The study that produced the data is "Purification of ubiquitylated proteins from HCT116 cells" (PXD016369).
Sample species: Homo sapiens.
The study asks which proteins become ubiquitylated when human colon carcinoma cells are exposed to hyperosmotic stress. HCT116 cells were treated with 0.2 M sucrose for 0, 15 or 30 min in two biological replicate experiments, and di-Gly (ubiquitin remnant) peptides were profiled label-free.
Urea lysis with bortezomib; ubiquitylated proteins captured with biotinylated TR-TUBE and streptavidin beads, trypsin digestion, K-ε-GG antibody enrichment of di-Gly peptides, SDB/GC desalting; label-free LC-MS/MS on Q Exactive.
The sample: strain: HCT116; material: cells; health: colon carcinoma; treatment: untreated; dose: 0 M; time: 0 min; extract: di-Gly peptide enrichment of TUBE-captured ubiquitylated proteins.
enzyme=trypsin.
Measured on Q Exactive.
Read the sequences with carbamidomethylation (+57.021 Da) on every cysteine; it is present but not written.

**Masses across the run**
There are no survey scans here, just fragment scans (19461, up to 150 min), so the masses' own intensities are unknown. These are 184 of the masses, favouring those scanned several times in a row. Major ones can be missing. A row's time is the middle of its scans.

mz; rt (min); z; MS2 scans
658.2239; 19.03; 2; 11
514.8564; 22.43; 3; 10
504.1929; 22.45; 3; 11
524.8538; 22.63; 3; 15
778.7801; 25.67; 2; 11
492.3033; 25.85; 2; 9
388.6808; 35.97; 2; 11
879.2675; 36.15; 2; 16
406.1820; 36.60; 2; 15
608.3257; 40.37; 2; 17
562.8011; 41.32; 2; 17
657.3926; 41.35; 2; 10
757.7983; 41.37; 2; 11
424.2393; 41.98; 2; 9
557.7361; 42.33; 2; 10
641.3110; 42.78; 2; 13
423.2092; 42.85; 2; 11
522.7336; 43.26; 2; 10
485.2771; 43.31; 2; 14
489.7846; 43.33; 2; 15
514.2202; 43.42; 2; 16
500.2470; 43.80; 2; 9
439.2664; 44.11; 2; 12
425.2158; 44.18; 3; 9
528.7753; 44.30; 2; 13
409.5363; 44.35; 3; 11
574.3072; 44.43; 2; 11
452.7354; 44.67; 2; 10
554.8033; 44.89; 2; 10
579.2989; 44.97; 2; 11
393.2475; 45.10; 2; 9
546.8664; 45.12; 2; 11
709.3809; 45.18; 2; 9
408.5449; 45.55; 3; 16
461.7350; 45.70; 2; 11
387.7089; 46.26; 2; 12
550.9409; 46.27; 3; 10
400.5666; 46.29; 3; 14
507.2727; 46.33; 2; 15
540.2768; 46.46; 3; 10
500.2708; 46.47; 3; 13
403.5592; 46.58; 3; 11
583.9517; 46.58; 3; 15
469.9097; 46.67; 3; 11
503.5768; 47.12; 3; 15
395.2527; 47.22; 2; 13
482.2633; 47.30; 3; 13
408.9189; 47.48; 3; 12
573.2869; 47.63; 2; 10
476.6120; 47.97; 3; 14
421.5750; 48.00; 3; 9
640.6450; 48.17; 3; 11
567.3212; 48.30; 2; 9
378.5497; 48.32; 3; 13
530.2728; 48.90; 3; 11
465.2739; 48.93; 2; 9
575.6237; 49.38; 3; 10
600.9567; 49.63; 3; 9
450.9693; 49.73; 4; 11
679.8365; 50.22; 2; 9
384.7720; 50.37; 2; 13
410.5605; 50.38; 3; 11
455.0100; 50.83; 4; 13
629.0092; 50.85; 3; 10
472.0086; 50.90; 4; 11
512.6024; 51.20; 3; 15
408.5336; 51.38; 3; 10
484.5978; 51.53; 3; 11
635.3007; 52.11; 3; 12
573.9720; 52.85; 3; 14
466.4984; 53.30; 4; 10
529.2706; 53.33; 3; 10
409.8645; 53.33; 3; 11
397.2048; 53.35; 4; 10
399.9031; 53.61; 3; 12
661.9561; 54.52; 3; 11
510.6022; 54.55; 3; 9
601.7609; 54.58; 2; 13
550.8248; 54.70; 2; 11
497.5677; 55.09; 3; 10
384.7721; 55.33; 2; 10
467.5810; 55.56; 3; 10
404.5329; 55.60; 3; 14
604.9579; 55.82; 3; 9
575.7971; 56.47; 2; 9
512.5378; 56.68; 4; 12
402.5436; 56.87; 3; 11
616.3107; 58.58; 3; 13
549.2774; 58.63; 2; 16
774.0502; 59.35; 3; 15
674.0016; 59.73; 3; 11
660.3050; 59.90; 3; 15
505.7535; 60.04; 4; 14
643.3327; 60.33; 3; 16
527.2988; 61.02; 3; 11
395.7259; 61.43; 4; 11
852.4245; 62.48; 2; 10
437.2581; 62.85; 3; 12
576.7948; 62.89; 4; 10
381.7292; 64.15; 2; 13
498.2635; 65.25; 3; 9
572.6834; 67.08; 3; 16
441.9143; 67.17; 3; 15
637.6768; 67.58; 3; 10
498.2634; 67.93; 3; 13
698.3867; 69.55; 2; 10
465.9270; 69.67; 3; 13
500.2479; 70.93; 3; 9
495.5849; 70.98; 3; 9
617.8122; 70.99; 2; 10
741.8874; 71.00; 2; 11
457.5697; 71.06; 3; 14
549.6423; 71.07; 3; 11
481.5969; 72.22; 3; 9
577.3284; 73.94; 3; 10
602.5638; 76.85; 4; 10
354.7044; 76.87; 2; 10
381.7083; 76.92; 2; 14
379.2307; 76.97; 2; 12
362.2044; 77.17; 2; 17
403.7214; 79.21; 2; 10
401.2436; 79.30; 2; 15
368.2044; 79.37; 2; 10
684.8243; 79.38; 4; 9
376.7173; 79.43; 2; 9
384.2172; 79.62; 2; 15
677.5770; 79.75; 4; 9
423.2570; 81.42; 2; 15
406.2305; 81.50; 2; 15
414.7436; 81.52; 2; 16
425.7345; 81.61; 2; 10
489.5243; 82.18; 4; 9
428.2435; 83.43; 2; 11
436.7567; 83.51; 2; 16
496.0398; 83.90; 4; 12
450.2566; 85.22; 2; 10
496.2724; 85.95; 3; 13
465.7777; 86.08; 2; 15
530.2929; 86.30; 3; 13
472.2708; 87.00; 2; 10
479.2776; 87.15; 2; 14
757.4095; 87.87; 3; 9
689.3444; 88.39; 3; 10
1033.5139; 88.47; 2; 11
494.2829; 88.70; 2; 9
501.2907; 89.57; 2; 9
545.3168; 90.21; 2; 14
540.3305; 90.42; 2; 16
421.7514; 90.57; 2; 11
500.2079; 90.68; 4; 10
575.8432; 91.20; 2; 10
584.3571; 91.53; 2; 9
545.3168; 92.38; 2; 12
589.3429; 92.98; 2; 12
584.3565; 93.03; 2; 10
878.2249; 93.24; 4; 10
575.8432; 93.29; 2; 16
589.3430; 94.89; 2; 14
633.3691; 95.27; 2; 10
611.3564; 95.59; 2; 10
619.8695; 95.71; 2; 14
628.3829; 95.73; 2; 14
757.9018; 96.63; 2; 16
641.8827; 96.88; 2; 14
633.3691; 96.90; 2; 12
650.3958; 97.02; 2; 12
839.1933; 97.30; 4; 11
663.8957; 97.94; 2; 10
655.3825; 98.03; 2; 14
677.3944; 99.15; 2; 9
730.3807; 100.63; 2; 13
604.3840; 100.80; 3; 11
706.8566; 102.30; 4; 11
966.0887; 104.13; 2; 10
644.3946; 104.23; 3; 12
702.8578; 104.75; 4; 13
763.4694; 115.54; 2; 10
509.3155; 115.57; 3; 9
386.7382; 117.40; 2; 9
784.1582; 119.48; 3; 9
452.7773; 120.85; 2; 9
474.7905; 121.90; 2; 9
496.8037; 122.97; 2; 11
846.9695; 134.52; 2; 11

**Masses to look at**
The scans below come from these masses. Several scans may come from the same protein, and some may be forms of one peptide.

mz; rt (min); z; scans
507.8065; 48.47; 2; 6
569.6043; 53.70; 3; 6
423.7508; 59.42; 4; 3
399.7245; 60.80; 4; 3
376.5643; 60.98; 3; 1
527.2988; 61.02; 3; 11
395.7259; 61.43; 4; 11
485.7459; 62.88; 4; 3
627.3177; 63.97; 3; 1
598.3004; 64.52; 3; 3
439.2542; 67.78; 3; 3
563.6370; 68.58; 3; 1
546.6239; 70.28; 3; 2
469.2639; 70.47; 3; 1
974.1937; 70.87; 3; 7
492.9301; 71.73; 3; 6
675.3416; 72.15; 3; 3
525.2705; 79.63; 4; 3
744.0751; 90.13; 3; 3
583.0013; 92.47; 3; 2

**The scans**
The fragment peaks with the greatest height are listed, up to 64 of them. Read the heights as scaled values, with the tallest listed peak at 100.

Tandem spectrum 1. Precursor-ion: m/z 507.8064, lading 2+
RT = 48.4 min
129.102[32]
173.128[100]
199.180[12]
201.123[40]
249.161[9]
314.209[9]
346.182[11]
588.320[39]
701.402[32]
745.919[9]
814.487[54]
Possible identities:
1. SILLK[GG]NGR (prob. 0.99)
From: Ribosomal RNA small subunit methyltransferase NEP1 (EMG1, Q92979)
Fragment matches:
- 346.182: y3
- 588.320: y4
- 701.402: y5
- 814.487: y6
- 201.123: b2
- 314.209: b3
- 173.128: a2

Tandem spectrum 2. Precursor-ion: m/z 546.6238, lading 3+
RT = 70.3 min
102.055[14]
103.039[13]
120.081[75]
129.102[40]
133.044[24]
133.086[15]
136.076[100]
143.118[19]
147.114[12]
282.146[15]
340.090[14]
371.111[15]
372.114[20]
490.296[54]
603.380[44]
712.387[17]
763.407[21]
Possible identities:
1. VPTTLAEYCIK[GG]TK (prob. 0.90)
From: Ubiquitin-conjugating enzyme E2 R2 (UBE2R2, Q712K3)
Fragment matches:
- 147.114: y1
- 490.296: y3
- 603.380: y4
- 763.407: y5
- 712.387: b7
- 129.102: y1-H2O
- 102.055: Imm-E
- 133.044: Imm-C(cam)
- 136.076: Imm-Y

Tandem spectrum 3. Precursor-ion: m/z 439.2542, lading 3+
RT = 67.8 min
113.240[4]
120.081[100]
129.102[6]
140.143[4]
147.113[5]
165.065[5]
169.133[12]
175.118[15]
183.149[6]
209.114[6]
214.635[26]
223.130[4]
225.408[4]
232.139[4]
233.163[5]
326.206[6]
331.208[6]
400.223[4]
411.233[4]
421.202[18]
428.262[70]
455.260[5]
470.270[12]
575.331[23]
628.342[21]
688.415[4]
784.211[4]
Possible identities:
1. SAK[GG]AGVIFPVGR (prob. 0.99)
From: Core histone macro-H2A.1 (MACROH2A1, O75367)
Fragment matches:
- 175.118: y1
- 232.139: y2
- 331.208: y3
- 428.262: y4
- 214.635: y4^2
- 575.331: y5
- 688.415: y6
- 628.342: b6
- 411.233: y4-NH3
- 470.270: internal K[GG]AGV
- 120.081: Imm-F

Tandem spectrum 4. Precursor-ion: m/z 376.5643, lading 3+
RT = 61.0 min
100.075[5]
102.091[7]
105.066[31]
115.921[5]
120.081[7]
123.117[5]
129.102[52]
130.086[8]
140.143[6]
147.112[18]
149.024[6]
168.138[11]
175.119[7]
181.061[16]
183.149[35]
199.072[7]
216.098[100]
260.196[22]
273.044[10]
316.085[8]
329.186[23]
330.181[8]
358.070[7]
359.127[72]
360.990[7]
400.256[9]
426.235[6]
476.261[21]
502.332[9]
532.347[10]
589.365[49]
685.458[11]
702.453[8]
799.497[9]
Possible identities:
1. SQIPLSK[GG]IK (prob. 0.99)
From: X-ray repair cross-complementing protein 5 (XRCC5, P13010)
Fragment matches:
- 147.112: y1
- 260.196: y2
- 502.332: y3
- 589.365: y4
- 702.453: y5
- 799.497: y6
- 400.256: y6^2
- 216.098: b2
- 329.186: b3
- 426.235: b4
- 129.102: y1-H2O
- 130.086: y1-NH3
- 199.072: b2-NH3

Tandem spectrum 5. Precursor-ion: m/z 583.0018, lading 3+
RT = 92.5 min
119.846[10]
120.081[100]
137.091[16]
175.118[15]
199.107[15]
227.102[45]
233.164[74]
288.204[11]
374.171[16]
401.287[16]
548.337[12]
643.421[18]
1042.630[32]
Possible identities:
1. FLPEFAGTQLK[GG]ILR (prob. 0.90)
From: DNA-(apurinic or apyrimidinic site) endonuclease 2 (APEX2, Q9UBZ4)
Fragment matches:
- 175.118: y1
- 288.204: y2
- 401.287: y3
- 643.421: y4
- 1042.630: y8
- 548.337: y9-H2O^2
- 233.164: a2
- 199.107: internal PE-CO
- 227.102: internal PE
- 374.171: internal PEF
- 120.081: Imm-F

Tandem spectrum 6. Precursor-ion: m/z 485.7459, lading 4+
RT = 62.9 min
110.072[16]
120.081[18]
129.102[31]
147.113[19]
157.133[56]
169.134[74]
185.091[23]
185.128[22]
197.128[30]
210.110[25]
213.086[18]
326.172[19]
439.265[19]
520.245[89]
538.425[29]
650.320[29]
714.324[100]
Possible identities:
1. ALK[GG]M[Oxidation]IVDPVEPHGEM[Oxidation]K (prob. 0.90)
From: Transcription intermediary factor 1-beta (TRIM28, Q13263)
Fragment matches:
- 147.113: y1
- 714.324: y6
- 520.245: y9^2
- 185.128: b2
- 129.102: y1-H2O
- 157.133: a2
- 169.134: internal PV-CO
- 185.091: internal DP-CO
- 197.128: internal PV
- 213.086: internal DP
- 326.172: internal PVE
- 110.072: Imm-H

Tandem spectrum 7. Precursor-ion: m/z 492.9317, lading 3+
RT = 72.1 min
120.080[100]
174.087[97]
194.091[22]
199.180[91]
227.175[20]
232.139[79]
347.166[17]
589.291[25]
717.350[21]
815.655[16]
Possible identities:
1. [Gln->pyro-Glu]-QHLLTNLVEVDGR (prob. 0.60)
2. other (prob. 0.40)
From: sn-1-specific diacylglycerol lipase ABHD11 (ABHD11, Q8NFV4), if the peptide is right
Fragment matches:
- 232.139: y2
- 347.166: y3
- 174.087: y3^2

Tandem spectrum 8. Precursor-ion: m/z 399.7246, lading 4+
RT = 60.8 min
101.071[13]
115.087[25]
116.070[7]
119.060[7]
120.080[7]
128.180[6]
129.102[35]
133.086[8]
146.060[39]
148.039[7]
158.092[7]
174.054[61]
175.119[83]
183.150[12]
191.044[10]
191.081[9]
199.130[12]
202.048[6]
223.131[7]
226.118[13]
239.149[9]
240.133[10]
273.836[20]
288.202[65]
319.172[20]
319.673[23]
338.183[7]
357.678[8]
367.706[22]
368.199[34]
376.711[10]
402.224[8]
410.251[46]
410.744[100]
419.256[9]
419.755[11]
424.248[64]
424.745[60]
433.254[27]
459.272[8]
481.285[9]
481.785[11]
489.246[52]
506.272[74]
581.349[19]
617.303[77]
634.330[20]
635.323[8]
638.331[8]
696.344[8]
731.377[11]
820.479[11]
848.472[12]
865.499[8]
Possible identities:
1. QKQNRPIPQW[Dioxidation]IR (prob. 0.90)
From: Putative ribosomal protein eL39-like 5 (RPL39P5, Q59GN2) (or a close relative)
Fragment matches:
- 175.119: y1
- 288.202: y2
- 506.272: y3
- 634.330: y4
- 731.377: y5
- 376.711: b6^2
- 865.499: b7
- 433.254: b7^2
- 158.092: y1-NH3
- 489.246: y3-NH3
- 617.303: y4-NH3
- 357.678: y5-NH3^2
- 239.149: b2-H2O
- 240.133: b2-NH3
- 120.080: b2-H2O^2
- 638.331: b5-NH3
- 319.673: b5-NH3^2
- 367.706: b6-H2O^2
- 848.472: b7-NH3
- 424.248: b7-H2O^2
- 424.745: b7-NH3^2
- 101.071: a1
- 226.118: internal PQ
- 481.285: internal NRPI

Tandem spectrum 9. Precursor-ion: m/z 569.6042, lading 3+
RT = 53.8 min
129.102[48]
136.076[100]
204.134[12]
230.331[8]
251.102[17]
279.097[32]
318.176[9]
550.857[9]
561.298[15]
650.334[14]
Possible identities:
1. YDEPLGK[GG]NDGSVNGK (prob. 0.90)
From: Tubulin-folding cofactor B (TBCB, Q99426)
Fragment matches:
- 204.134: y2
- 318.176: y3
- 561.298: y6
- 650.334: y12^2
- 279.097: b2
- 129.102: y1-H2O
- 251.102: a2
- 136.076: Imm-Y

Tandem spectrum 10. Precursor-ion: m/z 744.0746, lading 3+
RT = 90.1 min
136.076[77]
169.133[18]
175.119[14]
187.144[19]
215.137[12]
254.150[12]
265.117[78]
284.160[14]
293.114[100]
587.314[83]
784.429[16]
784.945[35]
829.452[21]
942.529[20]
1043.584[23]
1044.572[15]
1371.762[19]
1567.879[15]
Possible identities:
1. YEIASVPVSLQTLK[GG]PVTDR (prob. 0.90)
From: WD repeat-containing protein WRAP73 (WRAP73, Q9P2S5)
Fragment matches:
- 175.119: y1
- 587.314: y5
- 829.452: y6
- 942.529: y7
- 1043.584: y8
- 1371.762: y11
- 1567.879: y13
- 293.114: b2
- 265.117: a2
- 187.144: internal TL-CO
- 215.137: internal TL
- 284.160: internal SVP
- 136.076: Imm-Y

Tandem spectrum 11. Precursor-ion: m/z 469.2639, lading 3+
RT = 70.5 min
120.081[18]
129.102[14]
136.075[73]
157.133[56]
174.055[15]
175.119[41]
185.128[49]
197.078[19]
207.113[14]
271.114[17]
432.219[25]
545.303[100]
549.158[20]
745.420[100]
Possible identities:
1. IAAYK[GG]SILQER (prob. 0.99)
From: X-ray repair cross-complementing protein 5 (XRCC5, P13010)
Fragment matches:
- 175.119: y1
- 432.219: y3
- 545.303: y4
- 745.420: y6
- 185.128: b2
- 157.133: a2
- 136.075: Imm-Y

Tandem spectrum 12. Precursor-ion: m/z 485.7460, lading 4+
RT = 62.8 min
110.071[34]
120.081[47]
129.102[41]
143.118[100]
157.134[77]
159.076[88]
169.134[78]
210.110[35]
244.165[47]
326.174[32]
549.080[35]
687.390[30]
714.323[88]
Possible identities:
1. ALK[GG]M[Oxidation]IVDPVEPHGEM[Oxidation]K (prob. 0.60)
2. other (prob. 0.40)
From: Transcription intermediary factor 1-beta (TRIM28, Q13263), if the peptide is right
Fragment matches:
- 714.323: y6
- 687.390: b5
- 129.102: y1-H2O
- 157.134: a2
- 326.174: internal PVE
- 110.071: Imm-H

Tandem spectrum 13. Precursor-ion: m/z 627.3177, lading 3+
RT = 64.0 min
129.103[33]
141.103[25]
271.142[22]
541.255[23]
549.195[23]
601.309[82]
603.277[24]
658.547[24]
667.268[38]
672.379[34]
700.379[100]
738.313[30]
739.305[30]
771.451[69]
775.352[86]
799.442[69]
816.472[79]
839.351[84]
Possible identities:
1. REPFAVVK[GG]TASEM[Oxidation]ER (prob. 0.90)
From: Activating molecule in BECN1-regulated autophagy protein 1 (AMBRA1, Q9C0C7)
Fragment matches:
- 667.268: y5
- 738.313: y6
- 839.351: y7
- 541.255: y8^2
- 601.309: b5
- 700.379: b6
- 799.442: b7
- 603.277: y5-CH4SO
- 775.352: y7-CH4SO
- 672.379: a6
- 771.451: a7

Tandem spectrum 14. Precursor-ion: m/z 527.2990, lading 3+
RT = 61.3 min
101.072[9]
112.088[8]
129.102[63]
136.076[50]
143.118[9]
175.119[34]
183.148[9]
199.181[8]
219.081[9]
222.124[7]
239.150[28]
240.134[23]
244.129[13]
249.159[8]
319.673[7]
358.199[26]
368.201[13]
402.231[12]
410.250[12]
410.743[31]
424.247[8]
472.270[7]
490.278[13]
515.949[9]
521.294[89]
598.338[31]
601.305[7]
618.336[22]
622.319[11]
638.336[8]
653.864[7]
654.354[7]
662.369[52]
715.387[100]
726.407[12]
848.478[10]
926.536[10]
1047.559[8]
Relative to scan 8, the neutral mass is about 15.99 Da lighter. Shared peaks include that scan's y1. Shifted by that mass: that scan's y3 to 490.278, y4 to 618.336, y5 to 715.387.
Possible identities:
1. QKQNRPIPQW[Oxidation]IR (prob. 0.75)
2. other (prob. 0.25)
From: Putative ribosomal protein eL39-like 5 (RPL39P5, Q59GN2) (or a close relative), if the peptide is right
Fragment matches:
- 175.119: y1
- 490.278: y3
- 618.336: y4
- 715.387: y5
- 358.199: y5^2
- 598.338: y9^2
- 662.369: y10^2
- 472.270: y3-H2O
- 601.305: y4-NH3
- 239.150: b2-H2O
- 240.134: b2-NH3
- 638.336: b5-NH3
- 319.673: b5-NH3^2
- 368.201: b6-NH3^2
- 848.478: b7-NH3
- 424.247: b7-H2O^2
- 101.072: a1
- 521.294: precursor-H2O^3
- 112.088: Imm-R-NH3

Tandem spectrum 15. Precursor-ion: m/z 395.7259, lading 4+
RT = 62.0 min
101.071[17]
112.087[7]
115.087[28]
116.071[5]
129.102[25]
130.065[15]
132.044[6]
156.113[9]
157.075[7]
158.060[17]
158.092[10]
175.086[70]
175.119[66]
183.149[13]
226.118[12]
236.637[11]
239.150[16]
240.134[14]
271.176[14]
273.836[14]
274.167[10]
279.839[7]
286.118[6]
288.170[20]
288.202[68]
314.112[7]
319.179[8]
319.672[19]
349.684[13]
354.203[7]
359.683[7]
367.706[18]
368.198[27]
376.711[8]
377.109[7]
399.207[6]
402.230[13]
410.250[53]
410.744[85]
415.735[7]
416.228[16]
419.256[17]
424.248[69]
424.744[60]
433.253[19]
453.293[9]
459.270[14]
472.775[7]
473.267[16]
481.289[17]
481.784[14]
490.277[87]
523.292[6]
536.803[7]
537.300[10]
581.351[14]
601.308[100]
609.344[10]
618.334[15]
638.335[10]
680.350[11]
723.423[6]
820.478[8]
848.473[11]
Relative to scan 8, this peptide measures about 15.99 Da lighter. Shared peaks include that scan's b6^2, b7^2, y1 and y2. Moved by the same mass: that scan's y3 to 490.277, y4 to 618.334.
Possible identities:
1. QKQNRPIPQW[Oxidation]IR (prob. 0.90)
From: Putative ribosomal protein eL39-like 5 (RPL39P5, Q59GN2) (or a close relative)
Fragment matches:
- 175.119: y1
- 288.202: y2
- 490.277: y3
- 618.334: y4
- 376.711: b6^2
- 433.253: b7^2
- 481.784: b8^2
- 158.092: y1-NH3
- 271.176: y2-NH3
- 601.308: y4-NH3
- 349.684: y5-NH3^2
- 239.150: b2-H2O
- 240.134: b2-NH3
- 638.335: b5-NH3
- 319.179: b5-H2O^2
- 319.672: b5-NH3^2
- 367.706: b6-H2O^2
- 848.473: b7-NH3
- 424.248: b7-H2O^2
- 424.744: b7-NH3^2
- 472.775: b8-H2O^2
- 473.267: b8-NH3^2
- 536.803: b9-H2O^2
- 537.300: b9-NH3^2
- 101.071: a1
- 226.118: internal PQ
- 399.207: internal QNR
- 481.289: internal NRPI
- 112.087: Imm-R-NH3

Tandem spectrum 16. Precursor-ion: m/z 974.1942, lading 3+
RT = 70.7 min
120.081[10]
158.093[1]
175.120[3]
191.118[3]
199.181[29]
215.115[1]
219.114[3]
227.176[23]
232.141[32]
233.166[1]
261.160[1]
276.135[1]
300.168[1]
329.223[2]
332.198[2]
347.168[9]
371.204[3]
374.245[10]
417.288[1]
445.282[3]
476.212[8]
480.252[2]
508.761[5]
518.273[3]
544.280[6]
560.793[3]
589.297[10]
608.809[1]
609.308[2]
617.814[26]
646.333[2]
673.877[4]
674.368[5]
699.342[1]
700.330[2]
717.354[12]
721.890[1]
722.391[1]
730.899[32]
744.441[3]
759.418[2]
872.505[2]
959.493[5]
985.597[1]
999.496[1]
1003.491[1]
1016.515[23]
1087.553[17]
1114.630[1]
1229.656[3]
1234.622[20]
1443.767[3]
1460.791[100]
Possible identities: unknown

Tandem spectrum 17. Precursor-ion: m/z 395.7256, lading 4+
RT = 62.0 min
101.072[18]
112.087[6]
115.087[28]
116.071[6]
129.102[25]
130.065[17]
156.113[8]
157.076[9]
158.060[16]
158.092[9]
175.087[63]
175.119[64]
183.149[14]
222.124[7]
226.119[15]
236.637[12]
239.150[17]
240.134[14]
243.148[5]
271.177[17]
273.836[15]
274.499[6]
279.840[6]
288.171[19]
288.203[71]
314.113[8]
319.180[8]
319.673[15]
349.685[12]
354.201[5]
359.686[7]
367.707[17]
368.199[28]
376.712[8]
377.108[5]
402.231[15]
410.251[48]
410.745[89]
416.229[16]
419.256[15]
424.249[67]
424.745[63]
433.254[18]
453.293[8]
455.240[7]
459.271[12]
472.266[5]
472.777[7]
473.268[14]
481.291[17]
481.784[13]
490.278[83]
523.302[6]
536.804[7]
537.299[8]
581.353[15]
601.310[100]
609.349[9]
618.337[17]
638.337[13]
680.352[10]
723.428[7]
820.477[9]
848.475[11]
Same precursor as scan 15 and at about the same time. Recurring here: that scan's b6^2, b7^2, b8^2, y1, y2, y3 and y4.
Possible identities:
1. QKQNRPIPQW[Oxidation]IR (prob. 0.90)
From: Putative ribosomal protein eL39-like 5 (RPL39P5, Q59GN2) (or a close relative)
Fragment matches:
- 175.119: y1
- 288.203: y2
- 490.278: y3
- 618.337: y4
- 376.712: b6^2
- 433.254: b7^2
- 481.784: b8^2
- 158.092: y1-NH3
- 271.177: y2-NH3
- 472.266: y3-H2O
- 601.310: y4-NH3
- 349.685: y5-NH3^2
- 239.150: b2-H2O
- 240.134: b2-NH3
- 638.337: b5-NH3
- 319.180: b5-H2O^2
- 319.673: b5-NH3^2
- 367.707: b6-H2O^2
- 848.475: b7-NH3
- 424.249: b7-H2O^2
- 424.745: b7-NH3^2
- 472.777: b8-H2O^2
- 473.268: b8-NH3^2
- 536.804: b9-H2O^2
- 537.299: b9-NH3^2
- 101.072: a1
- 226.119: internal PQ
- 481.291: internal NRPI
- 112.087: Imm-R-NH3

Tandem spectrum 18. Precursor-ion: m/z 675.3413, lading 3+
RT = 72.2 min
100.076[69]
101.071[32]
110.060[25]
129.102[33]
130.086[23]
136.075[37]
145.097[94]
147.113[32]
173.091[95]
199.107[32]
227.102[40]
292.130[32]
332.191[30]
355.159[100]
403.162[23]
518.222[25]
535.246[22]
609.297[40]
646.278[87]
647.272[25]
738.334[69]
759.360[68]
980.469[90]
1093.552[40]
Possible identities:
1. ATPEQYQILK[GG]ENYGQK (prob. 0.90)
From: Farnesyl pyrophosphate synthase (FDPS, P14324)
Fragment matches:
- 147.113: y1
- 332.191: y3
- 609.297: y5
- 738.334: y6
- 980.469: y7
- 1093.552: y8
- 173.091: b2
- 129.102: y1-H2O
- 130.086: y1-NH3
- 145.097: a2
- 199.107: internal TP
- 227.102: internal PE
- 292.130: internal QY
- 355.159: internal PEQ
- 518.222: internal PEQY
- 646.278: internal PEQYQ
- 759.360: internal PEQYQI
- 101.071: Imm-Q
- 136.075: Imm-Y

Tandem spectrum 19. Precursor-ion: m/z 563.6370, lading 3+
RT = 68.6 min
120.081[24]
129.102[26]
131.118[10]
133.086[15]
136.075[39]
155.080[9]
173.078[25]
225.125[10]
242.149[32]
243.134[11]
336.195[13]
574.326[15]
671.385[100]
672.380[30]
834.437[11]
Possible identities:
1. LQELEK[GG]YPGIQTR (prob. 0.90)
From: Dehydrogenase/reductase SDR family member 6 (BDH2, Q9BUT1)
Fragment matches:
- 574.326: y5
- 671.385: y6
- 336.195: y6^2
- 834.437: y7
- 242.149: b2
- 225.125: b2-NH3
- 155.080: internal PG
- 243.134: internal EL
- 136.075: Imm-Y

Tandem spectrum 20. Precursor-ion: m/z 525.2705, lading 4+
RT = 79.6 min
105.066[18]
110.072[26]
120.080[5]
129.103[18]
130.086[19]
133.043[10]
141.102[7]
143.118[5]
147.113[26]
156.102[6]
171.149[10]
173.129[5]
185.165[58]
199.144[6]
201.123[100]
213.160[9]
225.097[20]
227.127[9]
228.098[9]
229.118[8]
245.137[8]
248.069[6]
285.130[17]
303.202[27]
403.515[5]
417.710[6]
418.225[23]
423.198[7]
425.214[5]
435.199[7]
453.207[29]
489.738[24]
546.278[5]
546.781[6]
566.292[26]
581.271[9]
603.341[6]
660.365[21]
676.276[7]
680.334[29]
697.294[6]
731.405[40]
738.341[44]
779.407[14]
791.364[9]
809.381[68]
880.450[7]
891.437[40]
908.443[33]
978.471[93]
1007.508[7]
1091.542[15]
Possible identities:
1. DLSHIGDAVVISCAK[GG]DGVK (prob. 0.99)
From: Proliferating cell nuclear antigen (PCNA, P12004)
Fragment matches:
- 147.113: y1
- 303.202: y3
- 418.225: y4
- 660.365: y5
- 731.405: y6
- 891.437: y7
- 978.471: y8
- 489.738: y8^2
- 1091.542: y9
- 546.278: y9^2
- 229.118: b2
- 453.207: b4
- 566.292: b5
- 738.341: b7
- 809.381: b8
- 908.443: b9
- 1007.508: b10
- 129.103: y1-H2O
- 130.086: y1-NH3
- 435.199: b4-H2O
- 791.364: b8-H2O
- 201.123: a2
- 425.214: a4
- 880.450: a9
- 171.149: internal VV-CO
- 185.165: internal VI-CO
- 199.144: internal VV
- 213.160: internal VI
- 225.097: internal SH
- 248.069: internal SC
- 423.198: internal HIGD
- 110.072: Imm-H
- 133.043: Imm-C(cam)
- 546.781: y9^2 M+1

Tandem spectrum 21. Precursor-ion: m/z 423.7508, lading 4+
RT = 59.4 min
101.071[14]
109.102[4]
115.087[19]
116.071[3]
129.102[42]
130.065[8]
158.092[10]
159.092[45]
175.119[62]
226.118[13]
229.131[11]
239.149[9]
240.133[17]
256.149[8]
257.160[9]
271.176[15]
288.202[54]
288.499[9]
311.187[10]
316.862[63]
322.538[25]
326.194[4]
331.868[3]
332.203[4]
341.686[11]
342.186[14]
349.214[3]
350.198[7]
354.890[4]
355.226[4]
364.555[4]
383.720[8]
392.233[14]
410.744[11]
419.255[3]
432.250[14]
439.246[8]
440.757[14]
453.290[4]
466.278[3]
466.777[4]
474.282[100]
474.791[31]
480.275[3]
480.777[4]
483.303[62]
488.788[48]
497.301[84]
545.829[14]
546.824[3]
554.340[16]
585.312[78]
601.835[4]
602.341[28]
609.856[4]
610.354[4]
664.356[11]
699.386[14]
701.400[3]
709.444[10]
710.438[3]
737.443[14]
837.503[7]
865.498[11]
Possible identities:
1. KQKQNRPIPQWIR (prob. 0.99)
From: Putative ribosomal protein eL39-like 5 (RPL39P5, Q59GN2) (or a close relative)
Fragment matches:
- 175.119: y1
- 288.202: y2
- 474.282: y3
- 602.341: y4
- 699.386: y5
- 350.198: y5^2
- 257.160: b2
- 392.233: b6^2
- 440.757: b7^2
- 497.301: b8^2
- 331.868: b8^3
- 545.829: b9^2
- 609.856: b10^2
- 158.092: y1-NH3
- 271.176: y2-NH3
- 229.131: y3-NH3^2
- 585.312: y4-NH3
- 341.686: y5-NH3^2
- 239.149: b2-H2O
- 240.133: b2-NH3
- 383.720: b6-NH3^2
- 432.250: b7-NH3^2
- 488.788: b8-NH3^2
- 226.118: internal PQ
- 101.071: Imm-Q
- 159.092: Imm-W
- 610.354: b10^2 M+1

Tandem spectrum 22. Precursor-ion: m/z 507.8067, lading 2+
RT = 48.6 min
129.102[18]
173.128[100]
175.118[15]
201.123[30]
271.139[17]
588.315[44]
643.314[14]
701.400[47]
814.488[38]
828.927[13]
The same precursor as scan 1 and at about the same time. Recurring here: scan 1's b2, y4, y5 and y6.
Possible identities:
1. SILLK[GG]NGR (prob. 0.99)
From: Ribosomal RNA small subunit methyltransferase NEP1 (EMG1, Q92979)
Fragment matches:
- 175.118: y1
- 588.315: y4
- 701.400: y5
- 814.488: y6
- 201.123: b2
- 173.128: a2

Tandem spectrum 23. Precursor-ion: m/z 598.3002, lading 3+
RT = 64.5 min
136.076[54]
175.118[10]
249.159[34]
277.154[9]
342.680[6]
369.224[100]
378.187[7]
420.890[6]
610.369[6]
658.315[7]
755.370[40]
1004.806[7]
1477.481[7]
Possible identities:
1. YLEYK[GG]QVPSSDPPR (prob. 0.90)
From: Melanoma-associated antigen B2 (MAGEB2, O15479)
Fragment matches:
- 175.118: y1
- 369.224: y3
- 658.315: y6
- 755.370: y7
- 378.187: y7^2
- 277.154: b2
- 249.159: a2
- 136.076: Imm-Y

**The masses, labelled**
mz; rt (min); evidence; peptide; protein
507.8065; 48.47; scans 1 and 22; SILLK[GG]NGR; EMG1
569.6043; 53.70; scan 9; YDEPLGK[GG]NDGSVNGK; TBCB
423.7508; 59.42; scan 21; KQKQNRPIPQWIR; RPL39P5 (or a close relative)
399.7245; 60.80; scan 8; QKQNRPIPQW[Dioxidation]IR; RPL39P5 (or a close relative)
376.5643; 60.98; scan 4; SQIPLSK[GG]IK; XRCC5
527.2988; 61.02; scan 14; QKQNRPIPQW[Oxidation]IR (uncertain); RPL39P5 (or a close relative), if the peptide is right
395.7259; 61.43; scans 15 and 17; QKQNRPIPQW[Oxidation]IR; RPL39P5 (or a close relative)
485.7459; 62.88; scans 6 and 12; ALK[GG]M[Oxidation]IVDPVEPHGEM[Oxidation]K; TRIM28
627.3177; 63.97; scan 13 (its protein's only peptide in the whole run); REPFAVVK[GG]TASEM[Oxidation]ER; AMBRA1 (rests on one peptide)
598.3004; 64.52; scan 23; YLEYK[GG]QVPSSDPPR; MAGEB2
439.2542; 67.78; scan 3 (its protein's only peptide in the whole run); SAK[GG]AGVIFPVGR; MACROH2A1 (rests on one peptide)
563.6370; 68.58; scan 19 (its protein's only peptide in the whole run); LQELEK[GG]YPGIQTR; BDH2 (rests on one peptide)
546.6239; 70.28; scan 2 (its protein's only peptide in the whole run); VPTTLAEYCIK[GG]TK; UBE2R2 (rests on one peptide)
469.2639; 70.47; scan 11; IAAYK[GG]SILQER; XRCC5
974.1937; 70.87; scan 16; no label; -
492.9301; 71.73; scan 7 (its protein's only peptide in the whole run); [Gln->pyro-Glu]-QHLLTNLVEVDGR (uncertain); ABHD11, if the peptide is right (rests on one peptide)
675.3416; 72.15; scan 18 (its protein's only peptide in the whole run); ATPEQYQILK[GG]ENYGQK; FDPS (rests on one peptide)
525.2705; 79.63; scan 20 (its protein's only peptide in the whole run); DLSHIGDAVVISCAK[GG]DGVK; PCNA (rests on one peptide)
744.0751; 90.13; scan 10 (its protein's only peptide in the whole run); YEIASVPVSLQTLK[GG]PVTDR; WRAP73 (rests on one peptide)
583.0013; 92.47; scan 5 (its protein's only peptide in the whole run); FLPEFAGTQLK[GG]ILR; APEX2 (rests on one peptide)

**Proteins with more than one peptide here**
- Scans 4 and 11: 2 peptides of X-ray repair cross-complementing protein 5 (XRCC5, P13010). These scans cover residues 261-271 and 526-534 of its 732 residues.
- Scans 8, 15, 17 and 21: 2 peptides of Putative ribosomal protein eL39-like 5 (RPL39P5, Q59GN2). These scans cover residues 16-28 of its 51 residues. Each could also come from a close relative. Scan 14 may belong here too.